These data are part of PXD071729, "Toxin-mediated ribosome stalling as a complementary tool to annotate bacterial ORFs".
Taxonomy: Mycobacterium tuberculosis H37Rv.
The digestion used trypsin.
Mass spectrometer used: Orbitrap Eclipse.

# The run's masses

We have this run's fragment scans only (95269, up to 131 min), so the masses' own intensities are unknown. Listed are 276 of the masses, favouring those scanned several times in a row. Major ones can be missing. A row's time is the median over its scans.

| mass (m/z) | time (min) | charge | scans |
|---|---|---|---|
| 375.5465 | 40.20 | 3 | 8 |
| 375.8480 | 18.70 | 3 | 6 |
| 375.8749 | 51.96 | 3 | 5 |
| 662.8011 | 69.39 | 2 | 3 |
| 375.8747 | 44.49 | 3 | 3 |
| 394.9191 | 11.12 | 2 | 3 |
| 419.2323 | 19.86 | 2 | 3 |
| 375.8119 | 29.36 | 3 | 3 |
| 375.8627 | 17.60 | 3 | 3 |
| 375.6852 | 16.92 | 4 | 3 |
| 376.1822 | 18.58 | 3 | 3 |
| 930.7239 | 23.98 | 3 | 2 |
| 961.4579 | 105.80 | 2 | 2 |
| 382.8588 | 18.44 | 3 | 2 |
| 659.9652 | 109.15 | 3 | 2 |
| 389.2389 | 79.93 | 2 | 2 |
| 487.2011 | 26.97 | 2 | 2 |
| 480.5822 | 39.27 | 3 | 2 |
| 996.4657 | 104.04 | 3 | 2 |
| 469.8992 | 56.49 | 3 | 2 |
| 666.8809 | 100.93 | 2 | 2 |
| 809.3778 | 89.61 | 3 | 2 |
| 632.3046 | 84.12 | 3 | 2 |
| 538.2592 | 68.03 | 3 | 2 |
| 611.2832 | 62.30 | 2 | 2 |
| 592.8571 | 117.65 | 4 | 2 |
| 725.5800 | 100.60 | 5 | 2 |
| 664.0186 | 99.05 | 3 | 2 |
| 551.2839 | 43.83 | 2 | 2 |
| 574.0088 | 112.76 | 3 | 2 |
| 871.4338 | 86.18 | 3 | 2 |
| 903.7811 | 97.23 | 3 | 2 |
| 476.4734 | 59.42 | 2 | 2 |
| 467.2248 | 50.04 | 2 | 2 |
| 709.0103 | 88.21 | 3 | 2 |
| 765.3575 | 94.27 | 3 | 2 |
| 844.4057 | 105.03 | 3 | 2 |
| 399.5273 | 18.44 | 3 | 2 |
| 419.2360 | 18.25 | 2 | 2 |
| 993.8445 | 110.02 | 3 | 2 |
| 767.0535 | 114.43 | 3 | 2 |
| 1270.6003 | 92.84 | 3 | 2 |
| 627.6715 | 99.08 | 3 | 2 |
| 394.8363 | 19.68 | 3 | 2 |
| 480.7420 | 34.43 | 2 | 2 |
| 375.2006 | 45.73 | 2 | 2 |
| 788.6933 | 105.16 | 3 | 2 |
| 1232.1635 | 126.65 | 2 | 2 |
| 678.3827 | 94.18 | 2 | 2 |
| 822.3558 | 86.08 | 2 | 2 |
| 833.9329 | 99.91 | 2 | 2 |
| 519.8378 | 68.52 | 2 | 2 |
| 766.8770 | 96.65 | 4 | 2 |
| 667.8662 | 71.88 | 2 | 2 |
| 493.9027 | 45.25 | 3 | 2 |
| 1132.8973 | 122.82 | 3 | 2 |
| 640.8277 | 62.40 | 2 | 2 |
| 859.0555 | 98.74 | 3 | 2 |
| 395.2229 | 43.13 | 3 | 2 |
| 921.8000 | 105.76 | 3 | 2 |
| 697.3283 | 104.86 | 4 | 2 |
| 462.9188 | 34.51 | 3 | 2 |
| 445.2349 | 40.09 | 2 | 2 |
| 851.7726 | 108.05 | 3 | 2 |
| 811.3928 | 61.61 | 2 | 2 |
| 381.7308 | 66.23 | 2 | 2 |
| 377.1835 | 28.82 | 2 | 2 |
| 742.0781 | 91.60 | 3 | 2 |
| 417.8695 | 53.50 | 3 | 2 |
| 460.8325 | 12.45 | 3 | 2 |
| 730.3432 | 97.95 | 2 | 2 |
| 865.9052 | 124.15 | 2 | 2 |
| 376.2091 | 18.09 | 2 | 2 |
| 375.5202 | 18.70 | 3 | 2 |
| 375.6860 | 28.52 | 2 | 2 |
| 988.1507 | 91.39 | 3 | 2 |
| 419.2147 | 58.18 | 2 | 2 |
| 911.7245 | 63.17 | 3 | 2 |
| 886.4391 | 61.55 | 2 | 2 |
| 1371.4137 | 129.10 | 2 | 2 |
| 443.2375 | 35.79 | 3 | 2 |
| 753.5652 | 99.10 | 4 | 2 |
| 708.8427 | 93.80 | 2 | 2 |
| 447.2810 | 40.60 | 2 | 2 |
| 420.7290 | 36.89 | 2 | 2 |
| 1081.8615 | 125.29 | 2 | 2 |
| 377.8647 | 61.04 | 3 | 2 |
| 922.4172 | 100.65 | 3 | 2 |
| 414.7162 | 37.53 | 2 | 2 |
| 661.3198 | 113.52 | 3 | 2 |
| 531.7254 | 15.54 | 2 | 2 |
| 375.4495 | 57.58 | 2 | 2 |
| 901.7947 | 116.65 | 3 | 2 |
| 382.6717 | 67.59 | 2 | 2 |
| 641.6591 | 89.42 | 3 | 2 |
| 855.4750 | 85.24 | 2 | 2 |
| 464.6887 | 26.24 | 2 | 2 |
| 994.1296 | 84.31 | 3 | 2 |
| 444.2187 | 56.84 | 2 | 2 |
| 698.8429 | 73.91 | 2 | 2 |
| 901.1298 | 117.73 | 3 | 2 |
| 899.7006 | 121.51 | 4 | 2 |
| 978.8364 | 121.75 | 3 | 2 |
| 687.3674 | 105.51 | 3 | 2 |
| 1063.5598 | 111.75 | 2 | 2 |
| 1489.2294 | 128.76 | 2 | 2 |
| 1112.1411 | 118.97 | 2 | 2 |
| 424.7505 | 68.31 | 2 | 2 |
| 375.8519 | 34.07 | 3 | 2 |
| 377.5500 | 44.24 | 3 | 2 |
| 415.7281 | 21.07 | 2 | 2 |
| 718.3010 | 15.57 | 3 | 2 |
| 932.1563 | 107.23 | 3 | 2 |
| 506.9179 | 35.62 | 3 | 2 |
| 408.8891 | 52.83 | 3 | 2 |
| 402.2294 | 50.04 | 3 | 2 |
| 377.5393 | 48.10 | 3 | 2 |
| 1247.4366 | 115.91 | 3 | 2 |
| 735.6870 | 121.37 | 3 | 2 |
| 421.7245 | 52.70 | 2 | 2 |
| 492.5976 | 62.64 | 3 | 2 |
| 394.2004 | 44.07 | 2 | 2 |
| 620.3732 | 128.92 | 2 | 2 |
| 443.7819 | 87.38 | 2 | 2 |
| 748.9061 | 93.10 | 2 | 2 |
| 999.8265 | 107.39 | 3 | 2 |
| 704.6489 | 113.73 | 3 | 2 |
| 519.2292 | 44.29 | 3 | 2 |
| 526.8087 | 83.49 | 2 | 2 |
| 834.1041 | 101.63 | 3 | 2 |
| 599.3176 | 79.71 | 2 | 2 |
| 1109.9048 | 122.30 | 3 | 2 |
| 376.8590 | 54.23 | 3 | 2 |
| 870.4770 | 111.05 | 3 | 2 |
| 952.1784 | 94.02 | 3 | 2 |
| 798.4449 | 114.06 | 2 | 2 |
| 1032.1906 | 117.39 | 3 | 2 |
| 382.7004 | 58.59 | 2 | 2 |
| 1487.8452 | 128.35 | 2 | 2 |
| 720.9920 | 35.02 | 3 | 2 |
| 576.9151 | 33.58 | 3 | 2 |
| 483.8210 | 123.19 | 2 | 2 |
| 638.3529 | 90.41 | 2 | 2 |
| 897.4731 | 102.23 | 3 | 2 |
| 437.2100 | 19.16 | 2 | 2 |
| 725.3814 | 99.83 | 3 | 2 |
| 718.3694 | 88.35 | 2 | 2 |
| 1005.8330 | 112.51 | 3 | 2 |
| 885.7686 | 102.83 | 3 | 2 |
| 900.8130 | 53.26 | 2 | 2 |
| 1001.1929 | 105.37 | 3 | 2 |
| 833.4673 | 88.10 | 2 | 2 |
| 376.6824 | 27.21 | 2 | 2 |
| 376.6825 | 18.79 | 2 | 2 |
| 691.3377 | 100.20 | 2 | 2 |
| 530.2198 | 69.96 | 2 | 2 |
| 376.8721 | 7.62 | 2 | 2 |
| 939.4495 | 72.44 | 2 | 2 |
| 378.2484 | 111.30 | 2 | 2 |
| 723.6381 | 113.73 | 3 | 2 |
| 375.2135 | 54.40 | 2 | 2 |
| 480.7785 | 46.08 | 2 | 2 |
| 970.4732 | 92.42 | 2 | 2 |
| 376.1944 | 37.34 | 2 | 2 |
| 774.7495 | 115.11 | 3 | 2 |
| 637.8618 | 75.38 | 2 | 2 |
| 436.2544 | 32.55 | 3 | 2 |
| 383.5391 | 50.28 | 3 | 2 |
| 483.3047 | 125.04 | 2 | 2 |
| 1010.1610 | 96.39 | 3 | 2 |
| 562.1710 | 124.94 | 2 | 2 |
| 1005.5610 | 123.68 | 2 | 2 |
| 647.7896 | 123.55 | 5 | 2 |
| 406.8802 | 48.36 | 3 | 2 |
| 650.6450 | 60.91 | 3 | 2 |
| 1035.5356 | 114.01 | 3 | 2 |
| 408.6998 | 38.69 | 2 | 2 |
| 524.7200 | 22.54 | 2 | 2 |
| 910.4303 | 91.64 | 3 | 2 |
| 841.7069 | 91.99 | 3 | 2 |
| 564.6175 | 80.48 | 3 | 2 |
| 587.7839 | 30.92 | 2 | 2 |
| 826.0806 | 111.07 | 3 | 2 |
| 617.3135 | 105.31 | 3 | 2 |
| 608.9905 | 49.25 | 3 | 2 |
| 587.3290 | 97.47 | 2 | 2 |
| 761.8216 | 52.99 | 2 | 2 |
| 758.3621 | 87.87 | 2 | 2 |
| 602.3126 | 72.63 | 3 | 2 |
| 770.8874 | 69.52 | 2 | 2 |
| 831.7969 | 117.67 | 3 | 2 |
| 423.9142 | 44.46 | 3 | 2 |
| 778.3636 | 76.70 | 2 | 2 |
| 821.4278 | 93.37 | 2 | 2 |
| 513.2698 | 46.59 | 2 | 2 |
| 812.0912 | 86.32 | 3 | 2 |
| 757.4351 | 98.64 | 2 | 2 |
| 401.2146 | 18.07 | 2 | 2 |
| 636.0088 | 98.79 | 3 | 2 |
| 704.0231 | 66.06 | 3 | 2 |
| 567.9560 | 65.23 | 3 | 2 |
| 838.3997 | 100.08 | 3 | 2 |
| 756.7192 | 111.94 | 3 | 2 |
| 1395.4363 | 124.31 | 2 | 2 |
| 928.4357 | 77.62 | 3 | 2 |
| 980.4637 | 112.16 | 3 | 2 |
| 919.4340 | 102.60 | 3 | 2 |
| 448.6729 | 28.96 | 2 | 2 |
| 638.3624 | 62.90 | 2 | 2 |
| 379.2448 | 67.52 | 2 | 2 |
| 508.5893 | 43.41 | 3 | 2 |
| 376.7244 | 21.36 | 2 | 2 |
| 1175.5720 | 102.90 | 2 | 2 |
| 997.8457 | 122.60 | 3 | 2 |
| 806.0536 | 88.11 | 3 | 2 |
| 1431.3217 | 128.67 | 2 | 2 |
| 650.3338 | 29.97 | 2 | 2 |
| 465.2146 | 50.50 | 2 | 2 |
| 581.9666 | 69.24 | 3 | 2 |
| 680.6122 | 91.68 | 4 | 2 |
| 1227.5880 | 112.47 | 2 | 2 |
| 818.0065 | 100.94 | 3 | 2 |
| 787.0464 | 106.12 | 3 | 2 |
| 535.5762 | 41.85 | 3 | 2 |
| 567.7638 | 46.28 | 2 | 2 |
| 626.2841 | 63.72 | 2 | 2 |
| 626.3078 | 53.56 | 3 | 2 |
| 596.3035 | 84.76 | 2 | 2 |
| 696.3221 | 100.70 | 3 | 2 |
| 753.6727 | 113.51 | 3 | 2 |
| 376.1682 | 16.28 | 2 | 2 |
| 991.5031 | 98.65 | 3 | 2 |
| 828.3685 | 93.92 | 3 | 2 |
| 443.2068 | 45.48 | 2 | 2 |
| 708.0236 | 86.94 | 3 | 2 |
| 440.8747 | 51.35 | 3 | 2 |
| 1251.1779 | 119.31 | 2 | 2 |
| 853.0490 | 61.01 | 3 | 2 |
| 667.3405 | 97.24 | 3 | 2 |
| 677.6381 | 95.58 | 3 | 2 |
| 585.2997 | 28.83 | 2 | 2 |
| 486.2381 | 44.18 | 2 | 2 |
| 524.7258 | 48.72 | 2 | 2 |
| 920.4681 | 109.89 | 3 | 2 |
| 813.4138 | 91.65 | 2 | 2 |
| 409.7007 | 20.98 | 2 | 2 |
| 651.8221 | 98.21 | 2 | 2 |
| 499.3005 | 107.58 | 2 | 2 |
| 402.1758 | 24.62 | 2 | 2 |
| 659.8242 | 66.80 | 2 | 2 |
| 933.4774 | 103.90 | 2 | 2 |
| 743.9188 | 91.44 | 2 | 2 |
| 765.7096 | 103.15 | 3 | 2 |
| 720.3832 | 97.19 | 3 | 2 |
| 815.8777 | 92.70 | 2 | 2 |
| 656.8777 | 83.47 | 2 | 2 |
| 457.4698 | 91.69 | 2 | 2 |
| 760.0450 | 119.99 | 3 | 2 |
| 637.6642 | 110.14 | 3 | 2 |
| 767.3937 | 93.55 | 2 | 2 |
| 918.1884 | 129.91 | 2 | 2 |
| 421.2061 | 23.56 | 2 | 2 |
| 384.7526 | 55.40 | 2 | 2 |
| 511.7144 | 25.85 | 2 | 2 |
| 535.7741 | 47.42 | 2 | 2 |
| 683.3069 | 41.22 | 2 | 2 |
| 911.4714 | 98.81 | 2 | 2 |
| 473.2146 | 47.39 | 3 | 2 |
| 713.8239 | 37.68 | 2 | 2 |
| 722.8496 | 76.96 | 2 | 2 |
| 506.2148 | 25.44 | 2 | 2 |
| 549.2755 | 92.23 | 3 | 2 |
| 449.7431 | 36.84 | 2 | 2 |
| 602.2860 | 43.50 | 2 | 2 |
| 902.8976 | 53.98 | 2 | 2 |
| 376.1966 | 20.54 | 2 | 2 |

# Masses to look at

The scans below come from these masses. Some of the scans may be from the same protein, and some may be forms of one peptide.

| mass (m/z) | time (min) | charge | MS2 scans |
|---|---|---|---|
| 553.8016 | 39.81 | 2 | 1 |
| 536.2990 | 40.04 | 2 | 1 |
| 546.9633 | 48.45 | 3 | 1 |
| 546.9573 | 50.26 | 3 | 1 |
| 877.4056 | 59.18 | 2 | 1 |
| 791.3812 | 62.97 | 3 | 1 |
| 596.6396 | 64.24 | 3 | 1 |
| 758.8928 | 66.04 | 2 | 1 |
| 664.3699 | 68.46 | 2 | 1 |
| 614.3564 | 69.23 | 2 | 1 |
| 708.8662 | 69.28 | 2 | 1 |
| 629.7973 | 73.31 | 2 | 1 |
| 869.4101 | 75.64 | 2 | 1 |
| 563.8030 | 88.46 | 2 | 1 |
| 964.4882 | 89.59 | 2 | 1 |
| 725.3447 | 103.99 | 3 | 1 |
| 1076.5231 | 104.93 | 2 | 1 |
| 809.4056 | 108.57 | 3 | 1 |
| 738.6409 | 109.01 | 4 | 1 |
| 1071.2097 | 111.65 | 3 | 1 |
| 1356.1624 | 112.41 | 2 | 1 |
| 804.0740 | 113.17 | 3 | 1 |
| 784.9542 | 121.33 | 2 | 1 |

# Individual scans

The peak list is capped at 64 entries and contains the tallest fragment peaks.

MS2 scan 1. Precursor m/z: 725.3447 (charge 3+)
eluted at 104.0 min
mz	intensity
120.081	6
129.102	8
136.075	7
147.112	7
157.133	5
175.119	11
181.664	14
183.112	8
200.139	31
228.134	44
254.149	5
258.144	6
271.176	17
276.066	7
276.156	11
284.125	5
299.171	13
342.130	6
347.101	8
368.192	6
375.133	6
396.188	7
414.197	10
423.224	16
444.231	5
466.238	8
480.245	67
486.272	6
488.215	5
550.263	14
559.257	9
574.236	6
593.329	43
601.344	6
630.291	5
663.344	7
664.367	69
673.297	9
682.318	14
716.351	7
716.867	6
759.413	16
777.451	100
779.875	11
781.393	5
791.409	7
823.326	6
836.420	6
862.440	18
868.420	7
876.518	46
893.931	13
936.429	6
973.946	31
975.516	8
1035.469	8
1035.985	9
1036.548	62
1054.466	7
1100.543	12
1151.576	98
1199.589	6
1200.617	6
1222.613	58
Top candidate: unidentified

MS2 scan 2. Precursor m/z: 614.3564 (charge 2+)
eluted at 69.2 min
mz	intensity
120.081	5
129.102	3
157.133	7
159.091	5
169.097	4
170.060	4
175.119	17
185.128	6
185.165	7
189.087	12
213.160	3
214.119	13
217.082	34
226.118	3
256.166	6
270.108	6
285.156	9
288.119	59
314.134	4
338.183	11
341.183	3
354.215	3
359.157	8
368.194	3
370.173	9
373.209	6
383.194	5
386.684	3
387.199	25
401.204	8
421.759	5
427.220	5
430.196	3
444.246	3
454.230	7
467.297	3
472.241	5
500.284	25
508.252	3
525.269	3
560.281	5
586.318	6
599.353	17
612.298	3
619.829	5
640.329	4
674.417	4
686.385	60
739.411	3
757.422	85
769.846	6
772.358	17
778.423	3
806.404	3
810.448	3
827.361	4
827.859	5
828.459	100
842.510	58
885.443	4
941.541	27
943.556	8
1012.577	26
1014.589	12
Top candidate: VNATPATLATLR
Estimated confidence: fairly high, 90%
Next best: nothing close
Source protein: Holliday junction branch migration complex subunit RuvA (ruvA, P9WGW3)
Marked peaks:
m/z 175.119: y1
m/z 214.119: b2
m/z 285.156: b3
m/z 368.194: b4-H2O
m/z 421.759: y8 2+
m/z 674.417: y6
m/z 842.510: y8
m/z 943.556: y9
m/z 1014.589: y10
Probably mixed in: SEALAASVLPDR, charge 2, m/z 614.83; its peaks: b2 217.082, b3 288.119, y3 387.199, b4 401.204, b5 472.241, y4 500.284, y5 599.353, y6 686.385, y7 757.422, y8 828.459, y9 941.541, y10 1012.577

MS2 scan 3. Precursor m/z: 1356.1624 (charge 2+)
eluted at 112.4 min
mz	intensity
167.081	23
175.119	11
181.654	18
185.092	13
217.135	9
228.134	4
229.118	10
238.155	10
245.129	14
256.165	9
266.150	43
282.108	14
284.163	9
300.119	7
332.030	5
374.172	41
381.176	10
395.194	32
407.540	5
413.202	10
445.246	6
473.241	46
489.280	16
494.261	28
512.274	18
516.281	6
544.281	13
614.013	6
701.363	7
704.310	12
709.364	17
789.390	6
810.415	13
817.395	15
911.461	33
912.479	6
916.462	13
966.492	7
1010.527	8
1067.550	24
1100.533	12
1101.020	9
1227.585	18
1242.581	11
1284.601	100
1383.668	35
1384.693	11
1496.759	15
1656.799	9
Top candidate: IDPSVPFEVAC(+57.02)LVGC(+57.02)GVTTGYGSAVR
Estimated confidence: high, 99%
Next best: nothing close
Source protein: Alcohol dehydrogenase B (adhB, P9WQC7)
Marked peaks:
m/z 167.081: internal-PS-H2O
m/z 175.119: y1
m/z 185.092: internal-PS
m/z 217.135: internal-PF-CO
m/z 229.118: b2
m/z 245.129: internal-PF
m/z 266.150: internal-PSV-H2O
m/z 282.108: internal-DPS-H2O
m/z 284.163: internal-PSV
m/z 300.119: internal-DPS
m/z 374.172: internal-PFE
m/z 395.194: b4-H2O
m/z 413.202: b4
m/z 473.241: internal-VPFE
m/z 489.280: y5
m/z 494.261: b5-H2O
m/z 512.274: b5
m/z 544.281: internal-PFEVA
m/z 704.310: internal-PFEVAC(+57.02)
m/z 709.364: y7
m/z 810.415: y8
m/z 911.461: y9
m/z 966.492: b9-H2O
m/z 1010.527: y10
m/z 1067.550: y11
m/z 1100.533: y21 2+
m/z 1227.585: y12
m/z 1284.601: y13
m/z 1383.668: y14
m/z 1496.759: y15
m/z 1656.799: y16

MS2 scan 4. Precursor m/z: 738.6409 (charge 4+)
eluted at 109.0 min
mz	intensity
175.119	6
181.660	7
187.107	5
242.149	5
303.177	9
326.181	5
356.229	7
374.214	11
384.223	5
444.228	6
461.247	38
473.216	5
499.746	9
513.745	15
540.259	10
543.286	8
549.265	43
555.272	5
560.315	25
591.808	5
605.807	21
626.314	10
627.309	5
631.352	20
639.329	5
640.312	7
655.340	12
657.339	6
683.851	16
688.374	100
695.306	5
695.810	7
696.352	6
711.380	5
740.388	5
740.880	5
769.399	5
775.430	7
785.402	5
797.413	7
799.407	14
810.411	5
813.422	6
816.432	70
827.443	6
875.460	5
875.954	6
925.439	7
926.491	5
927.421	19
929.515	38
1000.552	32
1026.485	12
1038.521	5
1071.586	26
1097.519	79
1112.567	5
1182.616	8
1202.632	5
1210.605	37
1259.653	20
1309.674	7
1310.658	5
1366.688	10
Top candidate: TADVRPGDDVAIVGLGGVGMAALQGAVSAGAR
Estimated confidence: high, 99%
Next best: nothing close
Source protein: Alcohol dehydrogenase B (adhB, P9WQC7)
Marked peaks:
m/z 175.119: y1
m/z 187.107: internal-VS
m/z 242.149: internal-LQ
m/z 303.177: y3
m/z 374.214: y4
m/z 384.223: internal-AALQ
m/z 461.247: y5
m/z 513.745: b10 2+
m/z 540.259: b11-H2O 2+
m/z 543.286: b5
m/z 549.265: b11 2+
m/z 560.315: y6
m/z 605.807: b12 2+
m/z 631.352: y7
m/z 655.340: b13 2+
m/z 683.851: b14 2+
m/z 688.374: y8
m/z 740.388: b15 2+
m/z 797.413: b17 2+
m/z 799.407: y9-NH3
m/z 813.422: y19-NH3 2+
m/z 816.432: y9
m/z 875.460: b19 2+
m/z 875.954: b19 2+ M+1
m/z 927.421: b9
m/z 929.515: y10
m/z 1000.552: y11
m/z 1026.485: b10
m/z 1071.586: y12
m/z 1097.519: b11
m/z 1182.616: a12
m/z 1202.632: y13
m/z 1210.605: b12
m/z 1259.653: y14
m/z 1309.674: b13
m/z 1366.688: b14

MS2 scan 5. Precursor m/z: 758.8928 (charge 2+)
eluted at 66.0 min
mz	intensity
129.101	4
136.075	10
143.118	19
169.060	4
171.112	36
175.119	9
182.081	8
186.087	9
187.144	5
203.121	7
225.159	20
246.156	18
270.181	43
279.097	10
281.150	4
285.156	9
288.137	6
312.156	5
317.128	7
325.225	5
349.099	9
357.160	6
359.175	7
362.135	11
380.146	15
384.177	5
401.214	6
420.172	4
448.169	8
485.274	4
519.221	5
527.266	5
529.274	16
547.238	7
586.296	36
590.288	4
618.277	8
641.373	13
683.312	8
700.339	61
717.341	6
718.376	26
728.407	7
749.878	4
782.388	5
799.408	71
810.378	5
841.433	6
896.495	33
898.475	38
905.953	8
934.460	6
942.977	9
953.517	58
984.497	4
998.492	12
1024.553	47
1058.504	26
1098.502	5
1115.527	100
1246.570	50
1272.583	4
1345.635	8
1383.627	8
Top candidate: YDTIAGPASPAANLR
Estimated confidence: high, 99%
Next best: nothing close
Source protein: Conserved protein (Rv3683, I6X827)
Marked peaks:
m/z 136.075: immonium Y
m/z 175.119: y1
m/z 279.097: b2
m/z 362.135: b3-H2O
m/z 380.146: b3
m/z 641.373: y6
m/z 728.407: y7
m/z 896.495: y9
m/z 953.517: y10
m/z 1024.553: y11
m/z 1115.527: b12
Probably mixed in: VAVMGC(+57.02)VVNGPGEAR, charge 2, m/z 758.37; its peaks: b2 171.112, y2 246.156, b3 270.181, y5 529.274, y6 586.296, b6 618.277, y7 700.339, b7 717.341, y8 799.408, y9 898.475, y10 1058.504, y12 1246.570, y13 1345.635

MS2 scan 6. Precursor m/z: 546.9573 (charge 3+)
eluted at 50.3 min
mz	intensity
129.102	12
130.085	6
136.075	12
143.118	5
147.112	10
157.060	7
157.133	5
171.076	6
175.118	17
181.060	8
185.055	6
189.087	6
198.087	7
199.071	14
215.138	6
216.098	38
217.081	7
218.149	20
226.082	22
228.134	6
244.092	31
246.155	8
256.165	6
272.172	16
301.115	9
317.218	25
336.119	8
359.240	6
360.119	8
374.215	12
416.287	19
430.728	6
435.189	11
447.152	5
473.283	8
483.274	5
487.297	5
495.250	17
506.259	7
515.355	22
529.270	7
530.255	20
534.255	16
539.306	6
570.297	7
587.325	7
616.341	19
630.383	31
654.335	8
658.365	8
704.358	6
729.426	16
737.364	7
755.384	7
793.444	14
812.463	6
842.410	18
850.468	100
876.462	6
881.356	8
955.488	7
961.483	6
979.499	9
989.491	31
Top candidate: VGVAATGGALSTN(+0.98)GHAVR
Estimated confidence: fairly high, 90%
Next best: nothing close
Source protein: Holliday junction branch migration complex subunit RuvA (ruvA, P9WGW3)
Marked peaks:
m/z 129.102: a2
m/z 175.118: y1
m/z 256.165: b3
m/z 539.306: y5
m/z 654.335: y6
m/z 737.364: y7-H2O
m/z 755.384: y7
m/z 842.410: y8
m/z 955.488: y9

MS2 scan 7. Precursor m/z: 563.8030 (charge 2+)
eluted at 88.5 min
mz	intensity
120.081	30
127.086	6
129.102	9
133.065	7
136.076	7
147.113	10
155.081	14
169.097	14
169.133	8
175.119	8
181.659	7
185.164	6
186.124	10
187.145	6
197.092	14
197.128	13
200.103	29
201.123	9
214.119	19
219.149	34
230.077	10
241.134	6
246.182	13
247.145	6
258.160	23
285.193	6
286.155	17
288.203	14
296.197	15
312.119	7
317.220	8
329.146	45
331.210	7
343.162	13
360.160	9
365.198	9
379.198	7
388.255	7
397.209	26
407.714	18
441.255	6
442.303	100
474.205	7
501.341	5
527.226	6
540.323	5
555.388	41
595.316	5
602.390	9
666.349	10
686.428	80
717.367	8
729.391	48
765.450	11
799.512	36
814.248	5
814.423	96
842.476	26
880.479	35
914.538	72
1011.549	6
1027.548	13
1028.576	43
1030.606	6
Top candidate: GAALPWQDLR
Estimated confidence: fairly high, 90%
Next best: nothing close
Source protein: Conserved protein (Rv3683, I6X827)
Marked peaks:
m/z 175.119: y1
m/z 200.103: b3
m/z 288.203: y2
m/z 407.714: y6 2+
m/z 717.367: y5
m/z 814.423: y6
Probably mixed in: VNDLMLPVVK, charge 2, m/z 564.33; its peaks: y1 147.113, b2 214.119, y2 246.182, b3 329.146, y4 442.303, y5 555.388, y6 686.428, y7 799.512, y8 914.538, y9 1028.576

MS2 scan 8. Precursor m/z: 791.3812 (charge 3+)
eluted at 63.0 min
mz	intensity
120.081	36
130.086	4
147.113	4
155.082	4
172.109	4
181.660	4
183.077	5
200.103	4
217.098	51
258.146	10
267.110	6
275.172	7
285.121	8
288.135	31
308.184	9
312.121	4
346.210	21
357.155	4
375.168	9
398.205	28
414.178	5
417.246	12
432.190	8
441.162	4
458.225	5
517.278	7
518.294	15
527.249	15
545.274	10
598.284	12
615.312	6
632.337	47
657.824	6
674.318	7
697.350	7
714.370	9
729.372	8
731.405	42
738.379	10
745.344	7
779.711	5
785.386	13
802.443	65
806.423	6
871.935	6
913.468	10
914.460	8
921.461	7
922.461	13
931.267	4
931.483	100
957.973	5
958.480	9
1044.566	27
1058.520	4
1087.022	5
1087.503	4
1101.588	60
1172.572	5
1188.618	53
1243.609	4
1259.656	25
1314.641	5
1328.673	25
Top candidate: QAEEATDTVLAANHDATTSSALR
Estimated confidence: fairly high, 90%
Next best: nothing close
Source protein: Holliday junction branch migration complex subunit RuvA (ruvA, P9WGW3)
Marked peaks:
m/z 172.109: a2
m/z 183.077: b2-NH3
m/z 200.103: b2
m/z 258.146: y5-H2O 2+
m/z 312.121: b3-NH3
m/z 441.162: b4-NH3
m/z 657.824: y13 2+
m/z 714.370: y14 2+
m/z 785.386: precursor-H2O 3+
m/z 806.423: y8
m/z 871.935: y17 2+
m/z 913.468: y18-H2O 2+
m/z 921.461: y9
m/z 922.461: y18 2+
m/z 957.973: y19 2+
m/z 958.480: y19 2+ M+1
m/z 1058.520: b10
m/z 1087.022: y21 2+
m/z 1172.572: y11
m/z 1243.609: y12
m/z 1314.641: b13

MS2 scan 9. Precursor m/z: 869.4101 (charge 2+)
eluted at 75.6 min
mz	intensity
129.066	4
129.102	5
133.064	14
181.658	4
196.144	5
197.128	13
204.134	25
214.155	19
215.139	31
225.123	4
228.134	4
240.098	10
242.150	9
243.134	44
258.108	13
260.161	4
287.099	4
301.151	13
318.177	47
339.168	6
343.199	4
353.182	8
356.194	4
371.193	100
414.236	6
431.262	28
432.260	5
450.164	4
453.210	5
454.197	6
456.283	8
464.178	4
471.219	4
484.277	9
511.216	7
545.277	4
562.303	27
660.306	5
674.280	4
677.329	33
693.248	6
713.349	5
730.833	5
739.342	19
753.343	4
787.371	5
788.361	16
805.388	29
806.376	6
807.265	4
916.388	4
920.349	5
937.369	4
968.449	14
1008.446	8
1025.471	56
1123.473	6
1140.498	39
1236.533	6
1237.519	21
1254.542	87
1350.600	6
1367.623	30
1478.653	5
Top candidate: LEQINDGYQDMLNGK
Estimated confidence: high, 99%
Next best: nothing close
Source protein: Alcohol dehydrogenase B (adhB, P9WQC7)
Marked peaks:
m/z 129.102: y1-H2O
m/z 204.134: y2
m/z 214.155: internal-QI-CO
m/z 215.139: a2
m/z 225.123: b2-H2O
m/z 228.134: internal-IN
m/z 240.098: internal-EQ-H2O
m/z 242.150: internal-QI
m/z 243.134: b2
m/z 258.108: internal-EQ
m/z 287.099: internal-NDG
m/z 301.151: y3-NH3
m/z 318.177: y3
m/z 343.199: a3
m/z 353.182: b3-H2O
m/z 356.194: internal-QIN
m/z 371.193: b3
m/z 414.236: y4-NH3
m/z 431.262: y4
m/z 450.164: internal-NDGY
m/z 456.283: a4
m/z 464.178: internal-DGYQ
m/z 471.219: internal-QIND
m/z 484.277: b4
m/z 545.277: y5-NH3
m/z 562.303: y5
m/z 660.306: y6-NH3
m/z 677.329: y6
m/z 713.349: b6
m/z 739.342: y13-H2O 2+
m/z 753.343: b7-NH3
m/z 787.371: y7-H2O
m/z 788.361: y7-NH3
m/z 805.388: y7
m/z 968.449: y8
m/z 1008.446: y9-NH3
m/z 1025.471: y9
m/z 1123.473: y10-NH3
m/z 1140.498: y10
m/z 1236.533: y11-H2O
m/z 1237.519: y11-NH3
m/z 1254.542: y11
m/z 1350.600: y12-NH3
m/z 1367.623: y12
m/z 1478.653: y13-NH3

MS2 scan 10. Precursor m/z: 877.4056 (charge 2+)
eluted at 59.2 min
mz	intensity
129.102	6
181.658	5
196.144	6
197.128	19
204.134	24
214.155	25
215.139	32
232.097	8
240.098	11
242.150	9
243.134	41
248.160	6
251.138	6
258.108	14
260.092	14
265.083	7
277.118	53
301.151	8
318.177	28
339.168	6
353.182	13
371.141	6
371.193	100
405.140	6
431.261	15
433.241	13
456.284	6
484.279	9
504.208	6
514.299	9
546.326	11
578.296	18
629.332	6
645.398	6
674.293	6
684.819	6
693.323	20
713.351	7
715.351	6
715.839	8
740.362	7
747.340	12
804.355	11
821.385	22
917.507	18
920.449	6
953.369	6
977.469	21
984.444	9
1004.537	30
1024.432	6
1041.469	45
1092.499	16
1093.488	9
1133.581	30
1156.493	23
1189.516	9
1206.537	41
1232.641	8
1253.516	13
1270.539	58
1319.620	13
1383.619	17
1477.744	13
Relative to scan 9, this peptide measures about 15.99 Da heavier. Shared peaks include that scan's b2, b3, b4, b6, y2, y3 and y4. Moved by the same mass: scan 9's y5 to 578.296, y6 to 693.323, y7 to 821.385, y8 to 984.444, y9 to 1041.469.
Top candidate: LEQINDGYQDM(+15.99)LNGK
Estimated confidence: high, 99%
Next best: nothing close
Source protein: Alcohol dehydrogenase B (adhB, P9WQC7)
Marked peaks:
m/z 129.102: y1-H2O
m/z 204.134: y2
m/z 214.155: internal-QI-CO
m/z 215.139: a2
m/z 240.098: internal-EQ-H2O
m/z 242.150: internal-QI
m/z 243.134: b2
m/z 258.108: internal-EQ
m/z 301.151: y3-NH3
m/z 318.177: y3
m/z 353.182: b3-H2O
m/z 371.193: b3
m/z 431.261: y4
m/z 456.284: a4
m/z 484.279: b4
m/z 514.299: y5-CH4SO
m/z 578.296: y5
m/z 693.323: y6
m/z 713.351: b6
m/z 747.340: y13-H2O 2+
m/z 804.355: y7-NH3
m/z 821.385: y7
m/z 920.449: y8-CH4SO
m/z 977.469: y9-CH4SO
m/z 984.444: y8
m/z 1024.432: y9-NH3
m/z 1041.469: y9
m/z 1092.499: y10-CH4SO
m/z 1156.493: y10
m/z 1206.537: y11-CH4SO
m/z 1253.516: y11-NH3
m/z 1270.539: y11
m/z 1319.620: y12-CH4SO
m/z 1383.619: y12

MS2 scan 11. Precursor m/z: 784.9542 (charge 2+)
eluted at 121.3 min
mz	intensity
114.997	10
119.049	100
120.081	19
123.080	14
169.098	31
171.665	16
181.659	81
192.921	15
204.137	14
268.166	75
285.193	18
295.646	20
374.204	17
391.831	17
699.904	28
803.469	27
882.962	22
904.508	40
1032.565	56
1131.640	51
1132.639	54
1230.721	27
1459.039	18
Top candidate: AVPAVVQTLSDLLSR
Estimated confidence: high, 99%
Next best: nothing close
Source protein: Conserved protein (Rv3683, I6X827)
Marked peaks:
m/z 268.166: b3
m/z 699.904: y13 2+
m/z 803.469: y7
m/z 904.508: y8
m/z 1032.565: y9
m/z 1131.640: y10
m/z 1132.639: y10 M+1
m/z 1230.721: y11

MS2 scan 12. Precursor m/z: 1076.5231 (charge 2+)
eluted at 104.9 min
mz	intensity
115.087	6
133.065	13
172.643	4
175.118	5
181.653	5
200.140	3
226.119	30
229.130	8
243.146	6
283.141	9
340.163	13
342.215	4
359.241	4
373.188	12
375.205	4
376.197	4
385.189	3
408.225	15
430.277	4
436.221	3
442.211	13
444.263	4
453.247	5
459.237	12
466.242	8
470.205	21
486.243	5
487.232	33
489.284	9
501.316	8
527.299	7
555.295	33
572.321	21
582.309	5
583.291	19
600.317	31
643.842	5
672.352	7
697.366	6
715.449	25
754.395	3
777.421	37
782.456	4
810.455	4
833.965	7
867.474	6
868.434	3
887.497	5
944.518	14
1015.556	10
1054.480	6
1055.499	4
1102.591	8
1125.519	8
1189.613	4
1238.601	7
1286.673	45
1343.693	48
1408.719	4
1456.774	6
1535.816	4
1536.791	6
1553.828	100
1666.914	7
Top candidate: NLC(+57.02)DLGAGLLAGESVTDGSFR
Estimated confidence: fairly high, 90%
Next best: nothing close
Source protein: Alcohol dehydrogenase B (adhB, P9WQC7)
Marked peaks:
m/z 175.118: y1
m/z 200.140: a2
m/z 466.242: y4
m/z 1054.480: y10
m/z 1125.519: y11
m/z 1238.601: y12
m/z 1408.719: y14
Probably mixed in: GGPQFLPLGPSSAGGDTIAAALR, charge 2, m/z 1077.07; its peaks: b4 340.163, y3 359.241, y4 430.277, b5 487.232, y5 501.316, b6 600.317, b7 697.366, y7 715.449, b8 810.455, b9 867.474, y9 887.497, y10 944.518, y11 1015.556, y12 1102.591, y13 1189.613, y14 1286.673, y15 1343.693, y16 1456.774, y17 1553.828, y18 1666.914

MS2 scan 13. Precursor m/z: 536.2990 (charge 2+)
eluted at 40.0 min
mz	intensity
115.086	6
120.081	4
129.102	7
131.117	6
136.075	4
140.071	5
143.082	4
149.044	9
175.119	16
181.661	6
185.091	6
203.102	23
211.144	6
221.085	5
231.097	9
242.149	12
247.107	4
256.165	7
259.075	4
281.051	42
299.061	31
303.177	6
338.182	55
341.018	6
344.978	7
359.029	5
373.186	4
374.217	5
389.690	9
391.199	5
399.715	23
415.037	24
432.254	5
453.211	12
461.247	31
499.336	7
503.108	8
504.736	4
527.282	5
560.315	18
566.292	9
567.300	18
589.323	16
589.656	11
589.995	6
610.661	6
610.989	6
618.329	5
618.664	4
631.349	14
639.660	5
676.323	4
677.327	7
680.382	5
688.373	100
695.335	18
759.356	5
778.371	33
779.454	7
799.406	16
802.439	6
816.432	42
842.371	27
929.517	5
Against scan 4, the neutral mass is about 1879.95 Da lighter. Recurring here: scan 4's y3, y4, y5, y6, y7, y8, y9 and y10.
Top candidate: AALQGAVSAGAR
Estimated confidence: high, 99%
Next best: nothing close
Source protein: Alcohol dehydrogenase B (adhB, P9WQC7)
Marked peaks:
m/z 115.086: a2
m/z 143.082: b2
m/z 175.119: y1
m/z 256.165: b3
m/z 303.177: y3
m/z 374.217: y4
m/z 399.715: y9-H2O 2+
m/z 461.247: y5
m/z 560.315: y6
m/z 631.349: y7
m/z 688.373: y8
m/z 799.406: y9-NH3
m/z 816.432: y9
m/z 929.517: y10

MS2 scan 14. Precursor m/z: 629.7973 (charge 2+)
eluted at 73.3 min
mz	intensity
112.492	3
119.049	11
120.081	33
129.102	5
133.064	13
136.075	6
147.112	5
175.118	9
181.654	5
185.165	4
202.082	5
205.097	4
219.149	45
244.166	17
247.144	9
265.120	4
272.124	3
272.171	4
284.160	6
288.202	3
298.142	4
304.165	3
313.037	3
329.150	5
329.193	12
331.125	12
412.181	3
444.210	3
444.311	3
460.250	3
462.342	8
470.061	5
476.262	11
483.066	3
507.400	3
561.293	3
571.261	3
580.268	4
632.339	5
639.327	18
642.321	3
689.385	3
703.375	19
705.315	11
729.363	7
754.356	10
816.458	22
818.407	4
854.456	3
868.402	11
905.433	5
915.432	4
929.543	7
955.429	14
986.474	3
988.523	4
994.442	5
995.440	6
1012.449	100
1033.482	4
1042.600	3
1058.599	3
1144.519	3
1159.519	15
Top candidate: VFGSNDYFGPR
Estimated confidence: high, 99%
Next best: nothing close
Source protein: Conserved protein (Rv3683, I6X827)
Marked peaks:
m/z 120.081: immonium F
m/z 136.075: immonium Y
m/z 175.118: y1
m/z 202.082: internal-SN
m/z 205.097: internal-FG
m/z 219.149: a2
m/z 247.144: b2
m/z 272.171: y2
m/z 304.165: b3
m/z 329.193: y3
m/z 476.262: y4
m/z 571.261: y10-H2O 2+
m/z 580.268: y10 2+
m/z 639.327: y5
m/z 754.356: y6
m/z 868.402: y7
m/z 955.429: y8
m/z 994.442: y9-H2O
m/z 995.440: y9-H2O M+1
m/z 1012.449: y9
m/z 1159.519: y10

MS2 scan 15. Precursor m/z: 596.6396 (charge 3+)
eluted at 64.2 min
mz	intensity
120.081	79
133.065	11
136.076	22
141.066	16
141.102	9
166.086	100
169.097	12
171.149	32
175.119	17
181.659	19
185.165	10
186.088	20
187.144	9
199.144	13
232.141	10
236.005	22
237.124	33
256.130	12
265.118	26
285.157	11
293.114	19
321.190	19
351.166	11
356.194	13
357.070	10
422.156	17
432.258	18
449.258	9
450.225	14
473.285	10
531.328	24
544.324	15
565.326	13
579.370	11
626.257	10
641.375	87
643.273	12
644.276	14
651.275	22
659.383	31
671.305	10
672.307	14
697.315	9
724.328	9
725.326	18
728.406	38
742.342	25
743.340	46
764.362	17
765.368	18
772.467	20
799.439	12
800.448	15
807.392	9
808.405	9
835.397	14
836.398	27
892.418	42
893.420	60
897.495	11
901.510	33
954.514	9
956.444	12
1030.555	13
Against scan 5, the neutral mass is about 271.13 Da heavier. Shared peaks include scan 5's y1, y6 and y7. Shifted by that mass: scan 5's b3 to 651.275 (b5 here).
Top candidate: DRYDTIAGPASPAANLR
Estimated confidence: high, 99%
Next best: nothing close
Source protein: Conserved protein (Rv3683, I6X827)
Marked peaks:
m/z 136.076: immonium Y
m/z 175.119: y1
m/z 256.130: internal-PAS
m/z 321.190: y6 2+
m/z 356.194: y7-NH3 2+
m/z 473.285: y4
m/z 544.324: y5
m/z 641.375: y6
m/z 651.275: b5
m/z 728.406: y7
m/z 742.342: b15-NH3 2+
m/z 764.362: b6
m/z 799.439: y8
m/z 807.392: b16 2+
m/z 835.397: b7
m/z 892.418: b8
Probably mixed in: YEELQVTVGR, charge 2, m/z 597.31; its peaks: y2 232.141, b2 293.114, b3 422.156, y4 432.258, y5 531.328, y6 659.383, y7 772.467, y8 901.510, y9 1030.555

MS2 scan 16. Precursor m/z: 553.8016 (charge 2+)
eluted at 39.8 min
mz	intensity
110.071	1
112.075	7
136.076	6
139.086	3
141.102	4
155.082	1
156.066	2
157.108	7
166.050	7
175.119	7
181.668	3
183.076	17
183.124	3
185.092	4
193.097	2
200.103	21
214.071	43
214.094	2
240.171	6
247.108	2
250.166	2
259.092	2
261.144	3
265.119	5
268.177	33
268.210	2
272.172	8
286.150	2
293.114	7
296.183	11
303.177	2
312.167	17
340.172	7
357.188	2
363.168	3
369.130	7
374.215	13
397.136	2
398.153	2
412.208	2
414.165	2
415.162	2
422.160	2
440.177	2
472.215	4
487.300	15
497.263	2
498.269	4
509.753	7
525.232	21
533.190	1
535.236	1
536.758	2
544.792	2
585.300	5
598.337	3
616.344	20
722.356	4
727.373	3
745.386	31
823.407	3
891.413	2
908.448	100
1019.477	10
Top candidate: LGLTHSPEPR
Estimated confidence: fairly high, 90%
Next best: nothing close
Source protein: Conserved protein (Rv3683, I6X827)
Marked peaks:
m/z 110.071: immonium H
m/z 157.108: y1-H2O
m/z 175.119: y1
m/z 272.172: y2
m/z 412.208: y7 2+
m/z 497.263: y9 2+
m/z 498.269: y4
m/z 544.792: precursor-H2O 2+
m/z 585.300: y5
m/z 722.356: y6
m/z 823.407: y7
Probably mixed in: AQYEEIAQR, charge 2, m/z 554.27; its peaks: b2 200.103, y2 303.177, b3 363.168, y3 374.215, y4 487.300, y5 616.344, y6 745.386, y7 908.448

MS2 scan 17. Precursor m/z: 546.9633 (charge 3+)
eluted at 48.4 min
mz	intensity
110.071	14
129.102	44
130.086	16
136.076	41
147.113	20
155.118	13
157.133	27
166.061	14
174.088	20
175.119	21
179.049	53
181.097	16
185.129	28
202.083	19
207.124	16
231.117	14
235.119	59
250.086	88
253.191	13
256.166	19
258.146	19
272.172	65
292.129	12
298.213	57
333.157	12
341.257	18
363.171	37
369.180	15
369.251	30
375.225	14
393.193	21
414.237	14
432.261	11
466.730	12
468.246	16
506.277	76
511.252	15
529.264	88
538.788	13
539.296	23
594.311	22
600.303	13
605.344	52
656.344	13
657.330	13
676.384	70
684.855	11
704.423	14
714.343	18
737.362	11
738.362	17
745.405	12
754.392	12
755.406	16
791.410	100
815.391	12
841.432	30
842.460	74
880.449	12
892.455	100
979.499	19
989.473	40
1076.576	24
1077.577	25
Top candidate: VGVAATGGALSTNGHAVR via the M+1 peak
Estimated confidence: fairly high, 85%
Next best: none of these [very low, 15%]
Source protein: Holliday junction branch migration complex subunit RuvA (ruvA, P9WGW3)
Marked peaks:
m/z 110.071: immonium H
m/z 129.102: a2
m/z 175.119: y1
m/z 256.166: b3
m/z 656.344: y14 2+
m/z 737.362: y7-NH3
m/z 738.362: y7-NH3 M+1
m/z 754.392: y7
m/z 841.432: y8

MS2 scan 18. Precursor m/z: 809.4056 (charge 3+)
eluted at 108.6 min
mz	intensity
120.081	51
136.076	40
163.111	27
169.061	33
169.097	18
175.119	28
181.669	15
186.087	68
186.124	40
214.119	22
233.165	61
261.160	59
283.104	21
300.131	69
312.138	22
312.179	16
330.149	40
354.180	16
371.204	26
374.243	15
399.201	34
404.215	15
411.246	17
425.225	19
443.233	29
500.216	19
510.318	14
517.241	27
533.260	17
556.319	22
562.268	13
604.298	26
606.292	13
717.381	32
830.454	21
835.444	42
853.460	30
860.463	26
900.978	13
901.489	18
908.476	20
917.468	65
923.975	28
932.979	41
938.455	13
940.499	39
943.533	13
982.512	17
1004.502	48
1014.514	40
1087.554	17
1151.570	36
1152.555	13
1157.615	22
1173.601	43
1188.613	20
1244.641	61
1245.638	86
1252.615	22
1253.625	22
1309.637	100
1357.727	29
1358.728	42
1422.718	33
Top candidate: GQNVYPMTLLGTFSPYM(+15.99)VVHR
Estimated confidence: high, 99%
Next best: nothing close
Source protein: Alcohol dehydrogenase B (adhB, P9WQC7)
Marked peaks:
m/z 120.081: immonium F
m/z 136.076: immonium Y
m/z 169.061: b2-NH3
m/z 175.119: y1
m/z 186.087: b2
m/z 186.124: internal-NV-CO
m/z 214.119: internal-NV
m/z 283.104: b3-NH3
m/z 300.131: b3
m/z 312.138: internal-PMT-H2O
m/z 312.179: y2
m/z 330.149: internal-PMT
m/z 371.204: a4
m/z 399.201: b4
m/z 411.246: y3
m/z 443.233: internal-PMTL
m/z 510.318: y4
m/z 556.319: internal-PMTLL
m/z 562.268: b5
m/z 900.978: y16-CH4SO 2+
m/z 917.468: y7
m/z 923.975: y16-H2O 2+
m/z 932.979: y16 2+
m/z 940.499: y8-CH4SO
m/z 982.512: y17-CH4SO 2+
m/z 1004.502: b9
m/z 1014.514: y17 2+
m/z 1151.570: y9
m/z 1188.613: y10-CH4SO
m/z 1245.638: y11-CH4SO
m/z 1252.615: y10
m/z 1253.625: y10 M+1
m/z 1309.637: y11
m/z 1358.728: y12-CH4SO
m/z 1422.718: b13

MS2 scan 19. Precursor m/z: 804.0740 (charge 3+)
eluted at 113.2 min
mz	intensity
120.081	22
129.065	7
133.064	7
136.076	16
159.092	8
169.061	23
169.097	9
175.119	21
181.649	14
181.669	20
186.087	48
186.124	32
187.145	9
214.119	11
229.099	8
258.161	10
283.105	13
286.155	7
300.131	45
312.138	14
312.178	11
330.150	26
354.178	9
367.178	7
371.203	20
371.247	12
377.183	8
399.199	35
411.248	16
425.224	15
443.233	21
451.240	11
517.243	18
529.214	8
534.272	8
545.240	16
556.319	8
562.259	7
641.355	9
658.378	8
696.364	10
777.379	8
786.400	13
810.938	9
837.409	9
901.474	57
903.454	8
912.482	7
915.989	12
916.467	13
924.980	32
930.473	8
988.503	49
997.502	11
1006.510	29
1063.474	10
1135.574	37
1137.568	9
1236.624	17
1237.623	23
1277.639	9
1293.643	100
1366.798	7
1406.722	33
Relative to scan 18, the neutral mass is about 15.99 Da lighter. Recurring here: that scan's b2, b3, b4, b5, y1, y2 and y3. Moved by the same mass, divided by the ion's charge: scan 18's y7 to 901.474, y9 to 1135.574, y10 to 1236.624, y11 to 1293.643, y16 2+ to 924.980.
Top candidate: GQNVYPMTLLGTFSPYMVVHR
Estimated confidence: high, 99%
Next best: nothing close
Source protein: Alcohol dehydrogenase B (adhB, P9WQC7)
Marked peaks:
m/z 120.081: immonium F
m/z 136.076: immonium Y
m/z 169.061: b2-NH3
m/z 175.119: y1
m/z 186.087: b2
m/z 186.124: internal-NV-CO
m/z 214.119: internal-NV
m/z 229.099: internal-PM
m/z 283.105: b3-NH3
m/z 300.131: b3
m/z 312.138: internal-PMT-H2O
m/z 312.178: y2
m/z 330.150: internal-PMT
m/z 371.203: a4
m/z 377.183: internal-NVY
m/z 399.199: b4
m/z 411.248: y3
m/z 443.233: internal-PMTL
m/z 451.240: y7 2+
m/z 545.240: b5-NH3
m/z 556.319: internal-PMTLL
m/z 562.259: b5
m/z 641.355: y5
m/z 810.938: y14 2+
m/z 901.474: y7
m/z 916.467: y16-NH3 2+
m/z 924.980: y16 2+
m/z 988.503: y8
m/z 997.502: y17-H2O 2+
m/z 1006.510: y17 2+
m/z 1135.574: y9
m/z 1236.624: y10
m/z 1237.623: y10 M+1
m/z 1293.643: y11
m/z 1406.722: y12

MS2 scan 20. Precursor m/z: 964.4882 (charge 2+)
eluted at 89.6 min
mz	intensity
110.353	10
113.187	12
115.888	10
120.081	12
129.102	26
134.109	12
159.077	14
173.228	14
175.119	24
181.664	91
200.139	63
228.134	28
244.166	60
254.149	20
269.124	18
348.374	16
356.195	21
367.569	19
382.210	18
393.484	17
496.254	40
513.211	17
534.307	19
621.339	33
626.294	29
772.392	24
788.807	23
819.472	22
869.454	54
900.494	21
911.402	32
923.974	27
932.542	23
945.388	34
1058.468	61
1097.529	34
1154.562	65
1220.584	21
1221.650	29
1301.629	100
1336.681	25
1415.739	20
Top candidate: NIQGTIFGGGNPHYDIPK
Estimated confidence: fairly high, 90%
Next best: nothing close
Source protein: Alcohol dehydrogenase B (adhB, P9WQC7)
Marked peaks:
m/z 120.081: immonium F
m/z 129.102: y1-H2O
m/z 200.139: a2
m/z 228.134: b2
m/z 244.166: y2
m/z 269.124: internal-GNP
m/z 356.195: b3
m/z 496.254: b5-H2O
m/z 513.211: internal-PHYD
m/z 626.294: internal-PHYDI
m/z 772.392: y6
m/z 869.454: y7
m/z 1097.529: y10
m/z 1154.562: y11
m/z 1301.629: y12

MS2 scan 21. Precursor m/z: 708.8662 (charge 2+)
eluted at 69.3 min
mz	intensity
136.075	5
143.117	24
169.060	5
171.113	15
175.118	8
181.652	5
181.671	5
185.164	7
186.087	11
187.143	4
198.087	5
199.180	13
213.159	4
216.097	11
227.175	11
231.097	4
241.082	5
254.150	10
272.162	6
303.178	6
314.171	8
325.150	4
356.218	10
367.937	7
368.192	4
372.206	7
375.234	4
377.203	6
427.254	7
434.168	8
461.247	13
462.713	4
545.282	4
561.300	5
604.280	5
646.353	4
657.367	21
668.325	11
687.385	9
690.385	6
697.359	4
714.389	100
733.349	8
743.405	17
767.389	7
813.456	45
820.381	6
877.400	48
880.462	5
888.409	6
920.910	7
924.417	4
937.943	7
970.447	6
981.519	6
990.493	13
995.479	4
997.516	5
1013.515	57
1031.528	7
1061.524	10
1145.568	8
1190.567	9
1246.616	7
Top candidate: ILEAIGSGDDSLAR
Estimated confidence: fairly high, 90%
Next best: nothing close
Source protein: Probable transcriptional regulatory protein (Probably GntR-family) (Rv3060c, P95098)
Marked peaks:
m/z 175.118: y1
m/z 199.180: a2
m/z 227.175: b2
m/z 254.150: internal-SLA-H2O
m/z 272.162: internal-SLA
m/z 314.171: internal-LEA
m/z 356.218: b3
m/z 427.254: b4
m/z 561.300: y5
m/z 733.349: y7
m/z 820.381: y8
m/z 877.400: y9
m/z 990.493: y10
m/z 1061.524: y11
m/z 1190.567: y12

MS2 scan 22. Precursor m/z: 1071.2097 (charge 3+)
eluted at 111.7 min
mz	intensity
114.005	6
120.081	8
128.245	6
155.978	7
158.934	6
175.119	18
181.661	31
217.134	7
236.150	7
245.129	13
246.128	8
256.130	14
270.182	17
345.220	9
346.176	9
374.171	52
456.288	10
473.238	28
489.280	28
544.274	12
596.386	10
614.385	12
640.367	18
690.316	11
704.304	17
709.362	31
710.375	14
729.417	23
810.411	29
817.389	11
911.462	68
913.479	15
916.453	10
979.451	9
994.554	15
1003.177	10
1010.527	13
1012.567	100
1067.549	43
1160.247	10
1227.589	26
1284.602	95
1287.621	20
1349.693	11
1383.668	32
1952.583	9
Relative to scan 3, this peptide measures about 500.30 Da heavier. Shared peaks include that scan's y7, y8, y9, y10, y11, y12, y13 and y14. Moved by the same mass: scan 3's b2 to 729.417 (b7 here), b5 to 1012.567 (b10 here).
Top candidate: SSVVKIDPSVPFEVAC(+57.02)LVGC(+57.02)GVTTGYGSAVR
Estimated confidence: fairly high, 90%
Next best: nothing close
Source protein: Alcohol dehydrogenase B (adhB, P9WQC7)
Marked peaks:
m/z 120.081: immonium F
m/z 175.119: y1
m/z 217.134: internal-PF-CO
m/z 245.129: internal-PF
m/z 256.130: b3-H2O
m/z 270.182: internal-LVG
m/z 345.220: y3
m/z 346.176: y7-H2O 2+
m/z 374.171: internal-PFE
m/z 473.238: internal-VPFE
m/z 489.280: y5
m/z 544.274: internal-PFEVA
m/z 614.385: b6
m/z 704.304: internal-PFEVAC(+57.02)
m/z 709.362: y7
m/z 729.417: b7
m/z 810.411: y8
m/z 911.462: y9
m/z 994.554: b10-H2O
m/z 1010.527: y10
m/z 1012.567: b10
m/z 1067.549: y11
m/z 1227.589: y12
m/z 1284.602: y13
m/z 1383.668: y14

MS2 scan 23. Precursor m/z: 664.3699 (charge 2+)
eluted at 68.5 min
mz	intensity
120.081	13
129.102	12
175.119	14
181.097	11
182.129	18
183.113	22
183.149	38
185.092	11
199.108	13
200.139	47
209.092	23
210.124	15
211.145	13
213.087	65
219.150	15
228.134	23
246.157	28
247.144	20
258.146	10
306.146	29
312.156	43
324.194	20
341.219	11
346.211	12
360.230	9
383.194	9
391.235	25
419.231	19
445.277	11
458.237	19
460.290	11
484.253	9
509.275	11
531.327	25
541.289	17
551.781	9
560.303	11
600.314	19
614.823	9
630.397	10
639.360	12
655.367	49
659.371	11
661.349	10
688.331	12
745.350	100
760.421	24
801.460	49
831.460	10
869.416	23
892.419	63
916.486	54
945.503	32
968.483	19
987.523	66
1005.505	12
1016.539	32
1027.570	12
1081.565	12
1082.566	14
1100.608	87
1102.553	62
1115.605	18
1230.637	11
Top candidate: QVLADGNVAALTR
Estimated confidence: high, 99%
Next best: nothing close
Source protein: Holliday junction branch migration complex subunit RuvA (ruvA, P9WGW3)
Marked peaks:
m/z 175.119: y1
m/z 200.139: a2
m/z 210.124: b2-H2O
m/z 228.134: b2
m/z 324.194: b3-NH3
m/z 341.219: b3
m/z 460.290: y4
m/z 509.275: b5-H2O
m/z 531.327: y5
m/z 630.397: y6
m/z 655.367: precursor-H2O 2+
m/z 801.460: y8
m/z 916.486: y9
m/z 987.523: y10
m/z 1100.608: y11
Probably mixed in: EPPLFGTEPDAR, charge 2, m/z 664.83; its peaks: y2 246.157, y4 458.237, y6 688.331, y7 745.350, y8 892.419, y9 1005.505, y10 1102.553

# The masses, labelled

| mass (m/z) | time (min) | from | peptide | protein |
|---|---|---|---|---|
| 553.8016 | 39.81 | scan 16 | LGLTHSPEPR | Conserved protein (I6X827) |
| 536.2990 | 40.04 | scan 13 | AALQGAVSAGAR | adhB |
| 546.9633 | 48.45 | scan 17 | VGVAATGGALSTNGHAVR via the M+1 peak | ruvA |
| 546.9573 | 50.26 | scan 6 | VGVAATGGALSTN(+0.98)GHAVR | ruvA |
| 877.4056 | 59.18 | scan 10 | LEQINDGYQDM(+15.99)LNGK | adhB |
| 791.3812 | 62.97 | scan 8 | QAEEATDTVLAANHDATTSSALR | ruvA |
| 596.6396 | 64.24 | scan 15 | DRYDTIAGPASPAANLR | Conserved protein (I6X827) |
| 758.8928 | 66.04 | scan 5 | YDTIAGPASPAANLR | Conserved protein (I6X827) |
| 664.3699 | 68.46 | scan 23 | QVLADGNVAALTR | ruvA |
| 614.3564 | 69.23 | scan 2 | VNATPATLATLR | ruvA |
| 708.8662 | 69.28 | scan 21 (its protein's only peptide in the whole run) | ILEAIGSGDDSLAR | Probable transcriptional regulatory protein (Probably GntR-family) (P95098) (rests on one peptide) |
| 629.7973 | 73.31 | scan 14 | VFGSNDYFGPR | Conserved protein (I6X827) |
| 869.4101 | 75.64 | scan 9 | LEQINDGYQDMLNGK | adhB |
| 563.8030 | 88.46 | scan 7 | GAALPWQDLR | Conserved protein (I6X827) |
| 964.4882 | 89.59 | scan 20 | NIQGTIFGGGNPHYDIPK | adhB |
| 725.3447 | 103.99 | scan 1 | not assigned | - |
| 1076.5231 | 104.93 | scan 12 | NLC(+57.02)DLGAGLLAGESVTDGSFR | adhB |
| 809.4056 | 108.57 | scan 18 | GQNVYPMTLLGTFSPYM(+15.99)VVHR | adhB |
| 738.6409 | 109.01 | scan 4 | TADVRPGDDVAIVGLGGVGMAALQGAVSAGAR | adhB |
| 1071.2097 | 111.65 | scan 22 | SSVVKIDPSVPFEVAC(+57.02)LVGC(+57.02)GVTTGYGSAVR | adhB |
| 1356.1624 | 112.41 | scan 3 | IDPSVPFEVAC(+57.02)LVGC(+57.02)GVTTGYGSAVR | adhB |
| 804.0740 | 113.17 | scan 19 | GQNVYPMTLLGTFSPYMVVHR | adhB |
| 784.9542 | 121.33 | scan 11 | AVPAVVQTLSDLLSR | Conserved protein (I6X827) |

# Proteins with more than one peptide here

- Scans 2, 6, 8, 17 and 23: 4 peptides of Holliday junction branch migration complex subunit RuvA (ruvA, P9WGW3). These scans cover residues 28-39, 99-111, 131-148 and 164-186 of its 196 residues.
- Scans 3, 4, 9, 10, 12, 13, 18, 19, 20 and 22: 8 peptides of Alcohol dehydrogenase B (adhB, P9WQC7). These scans cover residues 104-124, 129-212, 309-326 and 348-362 of its 375 residues.
- Scans 5, 7, 11, 14, 15 and 16: 6 peptides of Conserved protein (Rv3683, I6X827). These scans cover residues 95-109, 114-124, 141-150 and 188-214 of its 319 residues.